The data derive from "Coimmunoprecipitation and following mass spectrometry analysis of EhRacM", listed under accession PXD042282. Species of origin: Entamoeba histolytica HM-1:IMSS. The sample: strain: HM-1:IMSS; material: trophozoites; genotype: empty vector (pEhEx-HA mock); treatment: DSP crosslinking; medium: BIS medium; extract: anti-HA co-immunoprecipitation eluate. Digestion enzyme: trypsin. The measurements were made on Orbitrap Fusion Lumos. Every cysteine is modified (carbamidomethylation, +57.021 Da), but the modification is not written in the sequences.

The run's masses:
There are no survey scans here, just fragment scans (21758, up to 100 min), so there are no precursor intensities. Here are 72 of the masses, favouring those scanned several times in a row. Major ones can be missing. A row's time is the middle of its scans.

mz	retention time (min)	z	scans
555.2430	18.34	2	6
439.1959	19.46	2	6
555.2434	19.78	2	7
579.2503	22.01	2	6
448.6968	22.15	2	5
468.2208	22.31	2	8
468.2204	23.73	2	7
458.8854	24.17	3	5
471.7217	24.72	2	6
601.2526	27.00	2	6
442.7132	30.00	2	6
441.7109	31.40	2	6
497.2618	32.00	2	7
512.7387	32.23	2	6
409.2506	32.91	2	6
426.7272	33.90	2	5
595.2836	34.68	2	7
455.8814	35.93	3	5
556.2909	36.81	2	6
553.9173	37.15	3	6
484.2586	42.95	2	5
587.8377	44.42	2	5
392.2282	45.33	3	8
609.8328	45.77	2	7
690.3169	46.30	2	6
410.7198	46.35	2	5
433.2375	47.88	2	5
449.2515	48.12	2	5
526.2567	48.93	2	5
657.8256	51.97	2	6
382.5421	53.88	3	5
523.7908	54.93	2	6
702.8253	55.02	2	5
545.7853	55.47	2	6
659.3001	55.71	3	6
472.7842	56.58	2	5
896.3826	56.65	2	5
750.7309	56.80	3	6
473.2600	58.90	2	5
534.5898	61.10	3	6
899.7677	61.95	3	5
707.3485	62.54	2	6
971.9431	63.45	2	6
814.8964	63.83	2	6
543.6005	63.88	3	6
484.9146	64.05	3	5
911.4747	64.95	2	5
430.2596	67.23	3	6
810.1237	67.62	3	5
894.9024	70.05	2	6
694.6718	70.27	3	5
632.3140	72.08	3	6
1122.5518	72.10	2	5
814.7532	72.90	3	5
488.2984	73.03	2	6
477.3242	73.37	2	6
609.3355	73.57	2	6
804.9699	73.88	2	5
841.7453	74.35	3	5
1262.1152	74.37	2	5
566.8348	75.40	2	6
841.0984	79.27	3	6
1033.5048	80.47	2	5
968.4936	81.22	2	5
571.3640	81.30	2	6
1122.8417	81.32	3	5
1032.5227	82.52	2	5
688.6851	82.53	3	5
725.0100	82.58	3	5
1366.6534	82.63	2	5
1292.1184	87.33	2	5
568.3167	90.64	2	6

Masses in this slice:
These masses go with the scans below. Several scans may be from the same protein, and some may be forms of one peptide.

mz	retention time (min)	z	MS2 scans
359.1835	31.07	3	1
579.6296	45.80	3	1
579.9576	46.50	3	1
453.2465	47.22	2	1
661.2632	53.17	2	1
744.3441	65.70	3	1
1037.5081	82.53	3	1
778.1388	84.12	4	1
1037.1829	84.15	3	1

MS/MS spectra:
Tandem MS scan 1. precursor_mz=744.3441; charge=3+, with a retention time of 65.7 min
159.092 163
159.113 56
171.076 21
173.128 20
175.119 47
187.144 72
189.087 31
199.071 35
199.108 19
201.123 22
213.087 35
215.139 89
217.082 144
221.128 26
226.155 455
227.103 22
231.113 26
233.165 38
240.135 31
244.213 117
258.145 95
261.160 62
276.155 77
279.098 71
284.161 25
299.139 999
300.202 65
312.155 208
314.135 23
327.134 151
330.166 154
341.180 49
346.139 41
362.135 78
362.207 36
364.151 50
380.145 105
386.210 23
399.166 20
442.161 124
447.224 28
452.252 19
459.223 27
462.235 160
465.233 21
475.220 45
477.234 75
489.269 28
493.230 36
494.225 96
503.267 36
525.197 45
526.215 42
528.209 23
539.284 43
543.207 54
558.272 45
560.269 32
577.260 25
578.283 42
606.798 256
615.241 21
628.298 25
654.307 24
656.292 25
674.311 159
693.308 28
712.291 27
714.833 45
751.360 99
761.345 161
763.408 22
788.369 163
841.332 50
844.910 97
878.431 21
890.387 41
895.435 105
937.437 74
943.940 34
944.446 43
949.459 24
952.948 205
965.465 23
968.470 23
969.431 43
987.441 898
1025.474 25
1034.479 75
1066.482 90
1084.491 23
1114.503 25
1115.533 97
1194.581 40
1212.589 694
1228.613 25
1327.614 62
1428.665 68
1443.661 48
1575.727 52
Assignments:
| m/z | ion |
|---|---|
| 276.16 | y2+ +EK |
| 462.24 | y3+ +W |
| 577.26 | y4+ +D |
| 674.31 | y5+ +P |
| 761.35 | y6+ +S |
| 890.39 | y7+ +E |
| 987.44 | y8+ +P |
| 494.23 | y8++ |
| 1115.53 | y9+ +K |
| 558.27 | y9++ |
| 1212.59 | y10+ +P |
| 606.80 | y10++ |
| 1327.61 | y11+ +D |
| 1428.67 | y12+ +T |
| 714.83 | y12++ |
| 1575.73 | y13+ +F |
| 788.37 | y13++ |
| 844.91 | y14++ +L |
| 895.44 | y15++ +T |
| 952.95 | y16++ +D |
| 1034.48 | y17++ +Y |
| 327.13 | b2+ +YY |
| 442.16 | b3+ +D |
| 543.21 | b4+ +T |
| 656.29 | b5+ +L |
| 258.15 | y2-H2O+ |
| 969.43 | y8-H2O+ |
| 1194.58 | y10-H2O+ |
| 943.94 | y16-H2O++ |
| 1025.47 | y17-H2O++ |
| 525.20 | b4-H2O+ |
| 299.14 | a2+ |
| 628.30 | a5+ |
| 187.14 | int. TL-CO |
| 189.09 | int. DT-CO |
| 199.07 | int. DT-H2O |
| 199.11 | int. PE-CO |
| 213.09 | int. DP |
| 215.14 | int. TL |
| 217.08 | int. DT |
| 226.16 | int. PK |
| 227.10 | int. PE |
| 233.17 | int. LF-CO |
| 261.16 | int. LF |
| 279.10 | int. YD |
| 312.16 | int. DTL-H2O |
| 314.14 | int. TDP |
| 330.17 | int. DTL |
| 341.18 | int. DPK |
| 346.14 | int. FTD-H2O |
| 362.14 | int. YDT-H2O |
| 362.21 | int. TLF |
| 364.15 | int. FTD |
| 380.15 | int. YDT |
| 399.17 | int. PDW |
| 452.25 | int. PKPE |
| 477.23 | int. DTLF |
| 493.23 | int. YDTL |
| 526.22 | int. PESPD |
| 528.21 | int. PDWE |
| 539.28 | int. PKPES |
| 712.29 | int. PESPDW |
| 159.09 | immonium W |
| 944.45 | y16-H2O++ M+1 |
Suggested sequence: YYDTLFTDPKPESPDWEK
Confidence in the match: secure
From: glutamine--tRNA ligase (EHI_062700, C4M1P6)

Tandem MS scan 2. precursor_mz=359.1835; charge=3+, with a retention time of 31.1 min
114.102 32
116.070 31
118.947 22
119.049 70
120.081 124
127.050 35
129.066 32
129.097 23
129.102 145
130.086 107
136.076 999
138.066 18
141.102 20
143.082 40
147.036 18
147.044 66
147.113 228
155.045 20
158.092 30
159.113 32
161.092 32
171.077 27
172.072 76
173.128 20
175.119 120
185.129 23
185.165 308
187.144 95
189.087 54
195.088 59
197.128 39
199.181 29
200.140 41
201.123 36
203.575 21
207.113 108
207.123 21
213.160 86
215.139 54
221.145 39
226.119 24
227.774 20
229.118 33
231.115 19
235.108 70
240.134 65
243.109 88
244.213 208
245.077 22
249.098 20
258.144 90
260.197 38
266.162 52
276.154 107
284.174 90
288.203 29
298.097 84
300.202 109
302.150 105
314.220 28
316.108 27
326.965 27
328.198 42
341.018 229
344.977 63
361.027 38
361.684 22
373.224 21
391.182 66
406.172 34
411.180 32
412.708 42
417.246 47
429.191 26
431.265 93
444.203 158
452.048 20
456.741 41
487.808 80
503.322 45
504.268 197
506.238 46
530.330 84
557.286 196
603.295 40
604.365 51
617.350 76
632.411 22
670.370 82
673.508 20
Assignments:
| m/z | ion |
|---|---|
| 147.11 | y1+ +K |
| 284.17 | y2+ +H |
| 444.20 | y3+ +C |
| 557.29 | y4+ +I |
| 670.37 | y5+ +I |
| 456.74 | y8++ +AGN |
| 235.11 | b2+ +YA |
| 406.17 | b4+ +GN |
| 129.10 | y1-H2O+ |
| 130.09 | y1-NH3+ |
| 266.16 | y2-H2O+ |
| 412.71 | y7-NH3++ |
| 207.11 | a2+ |
| 243.11 | int. AGN |
| 411.18 | int. ICH |
| 136.08 | immonium Y |
Suggested sequence: YAGNIICHK
Confidence in the match: secure
From: glutamine--tRNA ligase (EHI_062700, C4M1P6)

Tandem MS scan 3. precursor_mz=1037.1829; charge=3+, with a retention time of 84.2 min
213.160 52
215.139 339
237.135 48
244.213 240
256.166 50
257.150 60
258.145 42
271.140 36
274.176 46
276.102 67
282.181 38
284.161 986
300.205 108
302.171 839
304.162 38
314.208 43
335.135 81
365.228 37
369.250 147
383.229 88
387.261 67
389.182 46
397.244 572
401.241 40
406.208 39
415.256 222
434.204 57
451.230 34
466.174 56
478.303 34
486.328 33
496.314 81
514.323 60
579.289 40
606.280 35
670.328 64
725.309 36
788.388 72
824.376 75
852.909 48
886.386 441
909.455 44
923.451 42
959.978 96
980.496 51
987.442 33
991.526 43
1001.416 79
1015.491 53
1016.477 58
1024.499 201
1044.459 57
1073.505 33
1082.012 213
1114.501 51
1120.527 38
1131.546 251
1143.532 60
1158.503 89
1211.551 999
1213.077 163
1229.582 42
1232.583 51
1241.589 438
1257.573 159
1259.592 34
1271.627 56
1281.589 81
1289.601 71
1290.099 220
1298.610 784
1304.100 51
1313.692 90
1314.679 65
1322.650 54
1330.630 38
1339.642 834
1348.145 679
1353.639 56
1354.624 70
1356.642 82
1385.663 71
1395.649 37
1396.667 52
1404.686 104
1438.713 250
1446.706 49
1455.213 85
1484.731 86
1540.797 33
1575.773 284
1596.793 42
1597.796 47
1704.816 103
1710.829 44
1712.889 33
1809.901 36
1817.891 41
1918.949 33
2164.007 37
Assignments:
| m/z | ion |
|---|---|
| 304.16 | y2+ +ER |
| 451.23 | y3+ +F |
| 579.29 | y4+ +Q |
| 886.39 | y6+ +CF |
| 1001.42 | y7+ +D |
| 1114.50 | y8+ +L |
| 1211.55 | y9+ +P |
| 606.28 | y9++ |
| 1339.64 | y10+ +K |
| 670.33 | y10++ |
| 1438.71 | y11+ +V |
| 1575.77 | y12+ +H |
| 788.39 | y12++ |
| 1704.82 | y13+ +E |
| 852.91 | y13++ |
| 1817.89 | y14+ +L |
| 909.46 | y14++ |
| 1918.95 | y15+ +T |
| 959.98 | y15++ |
| 1024.50 | y16++ +E |
| 1082.01 | y17++ +D |
| 1131.55 | y18++ +V |
| 1213.08 | y19++ +Y |
| 1241.59 | y20++ +G |
| 1298.61 | y21++ +N |
| 1348.15 | y22++ +V |
| 1404.69 | y23++ +I |
| 1455.21 | y24++ +T |
| 302.17 | b3+ +SLT |
| 415.26 | b4+ +I |
| 514.32 | b5+ +V |
| 434.20 | y3-NH3+ |
| 1015.49 | y16-H2O++ |
| 1073.51 | y17-NH3++ |
| 1232.58 | y20-H2O++ |
| 1289.60 | y21-H2O++ |
| 1290.10 | y21-NH3++ |
| 1446.71 | y24-NH3++ |
| 284.16 | b3-H2O+ |
| 397.24 | b4-H2O+ |
| 496.31 | b5-H2O+ |
| 274.18 | a3+ |
| 387.26 | a4+ |
| 486.33 | a5+ |
| 213.16 | int. IV |
| 215.14 | int. LT |
| 237.14 | int. HV |
| 271.14 | int. VNG |
| 314.21 | int. TIV |
| 335.14 | int. NGY |
| 365.23 | int. HVK |
Suggested sequence: SLTIVNGYVDETLEHVKPLDCFQFER
Confidence in the match: secure
From: glutamine--tRNA ligase (EHI_062700, C4M1P6)

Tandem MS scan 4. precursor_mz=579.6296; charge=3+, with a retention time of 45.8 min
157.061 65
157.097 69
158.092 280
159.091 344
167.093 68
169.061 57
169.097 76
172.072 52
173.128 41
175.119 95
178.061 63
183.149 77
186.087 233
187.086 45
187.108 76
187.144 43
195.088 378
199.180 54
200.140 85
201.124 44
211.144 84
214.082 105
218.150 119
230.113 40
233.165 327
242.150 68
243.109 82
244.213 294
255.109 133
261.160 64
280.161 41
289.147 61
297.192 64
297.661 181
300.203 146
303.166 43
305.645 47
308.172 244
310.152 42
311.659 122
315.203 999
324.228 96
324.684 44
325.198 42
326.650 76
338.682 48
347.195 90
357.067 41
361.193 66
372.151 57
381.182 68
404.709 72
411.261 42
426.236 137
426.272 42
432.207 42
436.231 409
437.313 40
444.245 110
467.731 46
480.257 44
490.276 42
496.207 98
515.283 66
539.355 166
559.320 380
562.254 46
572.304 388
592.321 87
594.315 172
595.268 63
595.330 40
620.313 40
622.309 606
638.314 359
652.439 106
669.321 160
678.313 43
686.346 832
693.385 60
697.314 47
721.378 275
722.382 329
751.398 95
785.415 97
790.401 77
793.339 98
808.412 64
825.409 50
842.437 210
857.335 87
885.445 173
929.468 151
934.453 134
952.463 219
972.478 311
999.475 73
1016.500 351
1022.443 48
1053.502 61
Assignments:
| m/z | ion |
|---|---|
| 218.15 | y2+ +AK |
| 315.20 | y3+ +P |
| 444.25 | y4+ +E |
| 515.28 | y5+ +A |
| 572.30 | y6+ +G |
| 686.35 | y7+ +N |
| 785.42 | y8+ +V |
| 842.44 | y9+ +G |
| 929.47 | y10+ +S |
| 1016.50 | y11+ +S |
| 195.09 | b2+ +GH |
| 308.17 | b3+ +I |
| 436.23 | b4+ +Q |
| 622.31 | b5+ +W |
| 311.66 | b5++ |
| 721.38 | b6+ +V |
| 361.19 | b6++ |
| 808.41 | b7+ +S |
| 404.71 | b7++ |
| 952.46 | b9+ +SG |
| 200.14 | y2-H2O+ |
| 201.12 | y2-NH3+ |
| 297.19 | y3-H2O+ |
| 426.24 | y4-H2O+ |
| 669.32 | y7-NH3+ |
| 825.41 | y9-NH3+ |
| 999.48 | y11-NH3+ |
| 790.40 | b7-H2O+ |
| 934.45 | b9-H2O+ |
| 467.73 | b9-H2O++ |
| 638.31 | b13-H2O++ |
| 167.09 | a2+ |
| 594.32 | a5+ |
| 693.39 | a6+ |
| 157.10 | int. GV |
| 169.10 | int. PA |
| 172.07 | int. NG |
| 187.11 | int. VS |
| 242.15 | int. IQ |
| 243.11 | int. NGA |
| 372.15 | int. NGAE |
| 159.09 | immonium W |
Suggested sequence: GHIQWVSSGVNGAEPAK
Confidence in the match: secure
From: glutamine--tRNA ligase (EHI_062700, C4M1P6)
Probably mixed in: KSPILITQDM[Oxidation]VDSM[Oxidation]K, 3+, precursor 579.96. Ions: y3+ 381.18, b4+ 426.27, y4+ 496.21, b5+ 539.36, b6+ 652.44, y7+ 857.34

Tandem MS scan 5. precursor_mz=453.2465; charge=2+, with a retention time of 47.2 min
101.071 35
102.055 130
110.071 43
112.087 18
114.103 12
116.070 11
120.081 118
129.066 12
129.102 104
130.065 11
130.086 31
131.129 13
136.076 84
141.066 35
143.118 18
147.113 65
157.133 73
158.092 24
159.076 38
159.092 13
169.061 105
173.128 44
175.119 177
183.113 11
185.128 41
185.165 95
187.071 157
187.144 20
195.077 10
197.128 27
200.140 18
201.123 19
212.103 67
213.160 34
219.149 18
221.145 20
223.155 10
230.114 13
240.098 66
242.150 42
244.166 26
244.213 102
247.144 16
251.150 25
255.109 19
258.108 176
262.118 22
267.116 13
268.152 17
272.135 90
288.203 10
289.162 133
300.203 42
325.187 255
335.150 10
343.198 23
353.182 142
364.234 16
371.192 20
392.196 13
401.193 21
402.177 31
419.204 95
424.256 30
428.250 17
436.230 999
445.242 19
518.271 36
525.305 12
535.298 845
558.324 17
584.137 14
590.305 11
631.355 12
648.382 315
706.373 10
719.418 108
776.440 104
Assignments:
| m/z | ion |
|---|---|
| 175.12 | y1+ +R |
| 289.16 | y2+ +N |
| 436.23 | y3+ +F |
| 535.30 | y4+ +V |
| 268.15 | y4++ |
| 648.38 | y5+ +L |
| 719.42 | y6+ +A |
| 776.44 | y7+ +G |
| 187.07 | b2+ +EG |
| 258.11 | b3+ +A |
| 371.19 | b4+ +L |
| 158.09 | y1-NH3+ |
| 272.14 | y2-NH3+ |
| 419.20 | y3-NH3+ |
| 518.27 | y4-NH3+ |
| 631.36 | y5-NH3+ |
| 169.06 | b2-H2O+ |
| 240.10 | b3-H2O+ |
| 353.18 | b4-H2O+ |
| 102.06 | a1+ |
| 159.08 | a2+ |
| 230.11 | a3+ |
| 343.20 | a4+ |
| 101.07 | int. GA-CO |
| 129.07 | int. GA |
| 157.13 | int. AL-CO |
| 185.13 | int. AL |
| 185.17 | int. LV-CO |
| 213.16 | int. LV |
| 219.15 | int. VF-CO |
| 242.15 | int. GAL |
| 247.14 | int. VF |
| 262.12 | int. FN |
| 112.09 | immonium R-NH3 |
| 120.08 | immonium F |
Suggested sequence: EGALVFNR
Confidence in the match: secure
From: glutamine--tRNA ligase (EHI_062700, C4M1P6)

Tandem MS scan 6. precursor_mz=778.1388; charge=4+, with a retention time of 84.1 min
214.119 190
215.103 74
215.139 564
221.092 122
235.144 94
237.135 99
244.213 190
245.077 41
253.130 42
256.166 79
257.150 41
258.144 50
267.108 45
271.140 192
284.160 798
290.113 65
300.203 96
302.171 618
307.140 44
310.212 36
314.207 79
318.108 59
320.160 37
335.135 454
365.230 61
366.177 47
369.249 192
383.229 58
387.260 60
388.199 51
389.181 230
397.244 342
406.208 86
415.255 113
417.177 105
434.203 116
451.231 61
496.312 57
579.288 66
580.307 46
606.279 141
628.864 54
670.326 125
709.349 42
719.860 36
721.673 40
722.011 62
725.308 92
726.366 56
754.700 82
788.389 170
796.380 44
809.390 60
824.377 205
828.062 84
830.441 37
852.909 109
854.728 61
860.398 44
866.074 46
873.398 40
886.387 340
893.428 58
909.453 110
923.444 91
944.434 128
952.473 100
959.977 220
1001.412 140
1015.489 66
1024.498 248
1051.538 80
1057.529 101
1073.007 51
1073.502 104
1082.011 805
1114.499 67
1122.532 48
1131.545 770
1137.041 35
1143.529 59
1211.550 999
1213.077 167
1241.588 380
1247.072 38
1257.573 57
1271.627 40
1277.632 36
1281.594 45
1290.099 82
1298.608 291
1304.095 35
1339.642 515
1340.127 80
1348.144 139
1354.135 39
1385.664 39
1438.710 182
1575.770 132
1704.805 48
Same neutral mass as scan 3, at another charge and at about the same time. Shared peaks include scan 3's y15++, y16++, y17++, y18++, y19++, y20++, y21++ and y22++.
Assignments:
| m/z | ion |
|---|---|
| 451.23 | y3+ +FER |
| 579.29 | y4+ +Q |
| 886.39 | y6+ +CF |
| 1001.41 | y7+ +D |
| 1114.50 | y8+ +L |
| 1211.55 | y9+ +P |
| 606.28 | y9++ |
| 1339.64 | y10+ +K |
| 670.33 | y10++ |
| 1438.71 | y11+ +V |
| 719.86 | y11++ |
| 1575.77 | y12+ +H |
| 788.39 | y12++ |
| 1704.81 | y13+ +E |
| 852.91 | y13++ |
| 909.45 | y14++ +L |
| 959.98 | y15++ +T |
| 1024.50 | y16++ +E |
| 1082.01 | y17++ +D |
| 721.67 | y17+++ |
| 1131.55 | y18++ +V |
| 754.70 | y18+++ |
| 1213.08 | y19++ +Y |
| 1241.59 | y20++ +G |
| 828.06 | y20+++ |
| 1298.61 | y21++ +N |
| 866.07 | y21+++ |
| 1348.14 | y22++ +V |
| 302.17 | b3+ +SLT |
| 415.26 | b4+ +I |
| 434.20 | y3-NH3+ |
| 1015.49 | y16-H2O++ |
| 1073.01 | y17-H2O++ |
| 1073.50 | y17-NH3++ |
| 1122.53 | y18-H2O++ |
| 1290.10 | y21-NH3++ |
| 284.16 | b3-H2O+ |
| 397.24 | b4-H2O+ |
| 496.31 | b5-H2O+ |
| 830.44 | b8-H2O+ |
| 387.26 | a4+ |
| 214.12 | int. VN |
| 215.10 | int. VD |
| 215.14 | int. LT |
| 221.09 | int. GY |
| 237.14 | int. HV |
| 245.08 | int. DE |
| 267.11 | int. EH |
| 271.14 | int. VNG |
| 314.21 | int. TIV |
| 320.16 | int. GYV |
| 335.14 | int. NGY |
| 365.23 | int. HVK |
| 366.18 | int. EHV |
| 722.01 | y17+++ M+1 |
Suggested sequence: SLTIVNGYVDETLEHVKPLDCFQFER
Confidence in the match: secure
From: glutamine--tRNA ligase (EHI_062700, C4M1P6)

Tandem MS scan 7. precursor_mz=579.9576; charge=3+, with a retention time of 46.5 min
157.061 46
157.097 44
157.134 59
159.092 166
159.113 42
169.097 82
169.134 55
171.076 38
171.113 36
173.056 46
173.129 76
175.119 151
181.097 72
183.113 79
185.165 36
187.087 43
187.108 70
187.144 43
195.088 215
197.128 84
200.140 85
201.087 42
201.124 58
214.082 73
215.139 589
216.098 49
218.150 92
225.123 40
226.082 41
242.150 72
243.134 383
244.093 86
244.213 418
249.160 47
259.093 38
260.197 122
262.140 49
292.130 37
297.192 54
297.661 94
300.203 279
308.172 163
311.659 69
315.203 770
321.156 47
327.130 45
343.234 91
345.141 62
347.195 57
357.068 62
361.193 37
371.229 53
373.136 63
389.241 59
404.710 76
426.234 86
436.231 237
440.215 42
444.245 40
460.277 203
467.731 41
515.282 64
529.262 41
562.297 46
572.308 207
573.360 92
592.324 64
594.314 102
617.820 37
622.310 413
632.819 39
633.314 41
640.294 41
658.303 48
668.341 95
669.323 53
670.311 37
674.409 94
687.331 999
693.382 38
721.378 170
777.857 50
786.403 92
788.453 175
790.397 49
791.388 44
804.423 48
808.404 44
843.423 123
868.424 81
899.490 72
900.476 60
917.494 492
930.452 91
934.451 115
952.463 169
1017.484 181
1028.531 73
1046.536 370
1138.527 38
Against scan 4, this peptide measures about 0.98 Da heavier. Recurring here: that scan's b7+, b7++, b9+, y2+, y3+, y4+, y5+ and y6+. Shifted by that mass: that scan's y7+ to 687.33, y8+ to 786.40, y9+ to 843.42, y10+ to 930.45, y11+ to 1017.48.
Assignments:
| m/z | ion |
|---|---|
| 218.15 | y2+ +AK |
| 315.20 | y3+ +P |
| 444.25 | y4+ +E |
| 515.28 | y5+ +A |
| 572.31 | y6+ +G |
| 687.33 | y7+ +N[Deamidated] |
| 786.40 | y8+ +V |
| 843.42 | y9+ +G |
| 930.45 | y10+ +S |
| 1017.48 | y11+ +S |
| 195.09 | b2+ +GH |
| 308.17 | b3+ +I |
| 436.23 | b4+ +Q |
| 622.31 | b5+ +W |
| 311.66 | b5++ |
| 721.38 | b6+ +V |
| 361.19 | b6++ |
| 808.40 | b7+ +S |
| 404.71 | b7++ |
| 952.46 | b9+ +SG |
| 200.14 | y2-H2O+ |
| 201.12 | y2-NH3+ |
| 297.19 | y3-H2O+ |
| 426.23 | y4-H2O+ |
| 669.32 | y7-H2O+ |
| 670.31 | y7-NH3+ |
| 790.40 | b7-H2O+ |
| 791.39 | b7-NH3+ |
| 934.45 | b9-H2O+ |
| 467.73 | b9-H2O++ |
| 594.31 | a5+ |
| 693.38 | a6+ |
| 157.10 | int. GV |
| 159.11 | int. VS-CO |
| 169.10 | int. PA |
| 173.06 | int. N[Deamidated]G |
| 187.11 | int. VS |
| 201.09 | int. AE |
| 242.15 | int. IQ |
| 244.09 | int. N[Deamidated]GA |
| 373.14 | int. N[Deamidated]GAE |
| 159.09 | immonium W |
Suggested sequence: GHIQWVSSGVN[Deamidated]GAEPAK
Confidence in the match: secure
From: glutamine--tRNA ligase (EHI_062700, C4M1P6)

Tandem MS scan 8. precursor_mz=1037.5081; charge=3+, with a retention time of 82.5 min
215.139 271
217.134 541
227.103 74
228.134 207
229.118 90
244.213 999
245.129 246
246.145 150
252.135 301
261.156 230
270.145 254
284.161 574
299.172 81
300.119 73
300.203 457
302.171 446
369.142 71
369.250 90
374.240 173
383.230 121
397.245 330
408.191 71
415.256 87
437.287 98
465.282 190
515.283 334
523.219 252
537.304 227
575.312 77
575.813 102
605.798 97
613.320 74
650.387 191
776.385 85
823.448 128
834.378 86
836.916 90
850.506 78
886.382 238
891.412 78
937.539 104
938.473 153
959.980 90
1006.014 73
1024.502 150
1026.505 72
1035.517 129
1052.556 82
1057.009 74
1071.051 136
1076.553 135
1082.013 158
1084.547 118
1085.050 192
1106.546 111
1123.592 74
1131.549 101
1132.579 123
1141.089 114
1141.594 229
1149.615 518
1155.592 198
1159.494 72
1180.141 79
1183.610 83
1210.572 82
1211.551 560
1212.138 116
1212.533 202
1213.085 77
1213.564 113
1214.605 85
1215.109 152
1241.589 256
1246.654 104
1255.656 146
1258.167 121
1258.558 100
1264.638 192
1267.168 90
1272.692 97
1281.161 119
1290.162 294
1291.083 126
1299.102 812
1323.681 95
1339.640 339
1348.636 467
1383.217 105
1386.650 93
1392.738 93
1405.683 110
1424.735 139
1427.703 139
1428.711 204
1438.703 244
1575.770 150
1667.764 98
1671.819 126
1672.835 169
Against scan 3, the neutral mass is about 0.98 Da heavier. Shared peaks include scan 3's y11+, y12+, y15++, y16++, y17++, y18++, y19++ and y20++. Shifted by that mass, divided by the ion's charge: that scan's y21++ to 1299.10, y22++ to 1348.64.
Assignments:
| m/z | ion |
|---|---|
| 886.38 | y6+ |
| 1211.55 | y9+ +PLD |
| 1339.64 | y10+ +K |
| 1438.70 | y11+ +V |
| 1575.77 | y12+ +H |
| 959.98 | y15++ +TLE |
| 1024.50 | y16++ +E |
| 1082.01 | y17++ +D |
| 1131.55 | y18++ +V |
| 1213.09 | y19++ +Y |
| 1241.59 | y20++ +G |
| 1299.10 | y21++ +N[Deamidated] |
| 1348.64 | y22++ +V |
| 302.17 | b3+ +SLT |
| 415.26 | b4+ +I |
| 836.92 | b15++ |
| 284.16 | b3-H2O+ |
| 397.25 | b4-H2O+ |
Suggested sequence: SLTIVN[Deamidated]GYVDETLEHVKPLDCFQFER
Confidence in the match: secure
From: glutamine--tRNA ligase (EHI_062700, C4M1P6)

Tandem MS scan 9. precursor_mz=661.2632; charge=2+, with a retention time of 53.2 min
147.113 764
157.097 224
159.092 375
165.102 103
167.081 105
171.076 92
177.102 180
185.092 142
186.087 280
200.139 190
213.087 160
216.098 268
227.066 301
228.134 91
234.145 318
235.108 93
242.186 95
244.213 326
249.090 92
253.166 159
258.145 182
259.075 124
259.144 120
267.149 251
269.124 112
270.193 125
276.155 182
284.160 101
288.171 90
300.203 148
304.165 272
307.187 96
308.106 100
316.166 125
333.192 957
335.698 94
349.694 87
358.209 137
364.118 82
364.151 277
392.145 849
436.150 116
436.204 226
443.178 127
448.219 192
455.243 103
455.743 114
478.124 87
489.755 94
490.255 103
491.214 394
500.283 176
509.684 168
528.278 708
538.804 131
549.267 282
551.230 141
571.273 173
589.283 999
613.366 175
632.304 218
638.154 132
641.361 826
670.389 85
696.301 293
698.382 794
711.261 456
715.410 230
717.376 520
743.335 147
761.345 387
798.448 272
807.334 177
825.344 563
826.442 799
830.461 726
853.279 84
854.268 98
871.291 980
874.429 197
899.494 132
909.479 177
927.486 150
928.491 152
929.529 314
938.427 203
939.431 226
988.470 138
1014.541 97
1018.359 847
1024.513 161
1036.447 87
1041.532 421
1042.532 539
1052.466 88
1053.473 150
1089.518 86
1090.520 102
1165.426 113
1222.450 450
Assignments:
| m/z | ion |
|---|---|
| 147.11 | y1+ +K |
| 234.15 | y2+ +S |
| 436.20 | y4+ +SD |
| 551.23 | y5+ +D |
| 711.26 | y6+ +C |
| 871.29 | y7+ +C |
| 436.15 | y7++ |
| 1018.36 | y8+ +F |
| 509.68 | y8++ |
| 1165.43 | y9+ +F |
| 1222.45 | y10+ +G |
| 157.10 | b2+ +VG |
| 304.17 | b3+ +F |
| 853.28 | y7-H2O+ |
| 854.27 | y7-NH3+ |
| 478.12 | int. CDSD |
Suggested sequence: VGFFCCDSDSK
Confidence in the match: secure
From: glutamine--tRNA ligase (EHI_062700, C4M1P6)
Probably mixed in: LREELGQTNIEM[Oxidation]TDWK, 3+, precursor 660.32. Ions: b2+ 270.19, y2+ 333.19, y3+ 448.22, b4+ 528.28, y4+ 549.27, b5+ 641.36, y5+ 696.30, b6+ 698.38, y6+ 825.34, b7+ 826.44, b8+ 927.49, y7+ 938.43, b9+ 1041.53, y8+ 1052.47

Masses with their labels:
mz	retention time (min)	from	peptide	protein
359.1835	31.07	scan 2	YAGNIICHK	glutamine--tRNA ligase (C4M1P6)
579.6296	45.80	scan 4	GHIQWVSSGVNGAEPAK	glutamine--tRNA ligase (C4M1P6)
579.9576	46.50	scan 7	GHIQWVSSGVN[Deamidated]GAEPAK	glutamine--tRNA ligase (C4M1P6)
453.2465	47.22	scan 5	EGALVFNR	glutamine--tRNA ligase (C4M1P6)
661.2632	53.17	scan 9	VGFFCCDSDSK	glutamine--tRNA ligase (C4M1P6)
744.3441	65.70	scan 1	YYDTLFTDPKPESPDWEK	glutamine--tRNA ligase (C4M1P6)
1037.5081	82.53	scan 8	SLTIVN[Deamidated]GYVDETLEHVKPLDCFQFER	glutamine--tRNA ligase (C4M1P6)
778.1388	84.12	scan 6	SLTIVNGYVDETLEHVKPLDCFQFER	glutamine--tRNA ligase (C4M1P6)
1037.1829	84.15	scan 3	SLTIVNGYVDETLEHVKPLDCFQFER	glutamine--tRNA ligase (C4M1P6)

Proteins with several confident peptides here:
- Scans 1, 2, 3, 4, 5, 6, 7, 8 and 9: 6 peptides of glutamine--tRNA ligase (EHI_062700, C4M1P6). These scans cover residues 618-626, 652-668, 673-690 and 696-740 of its 753 residues.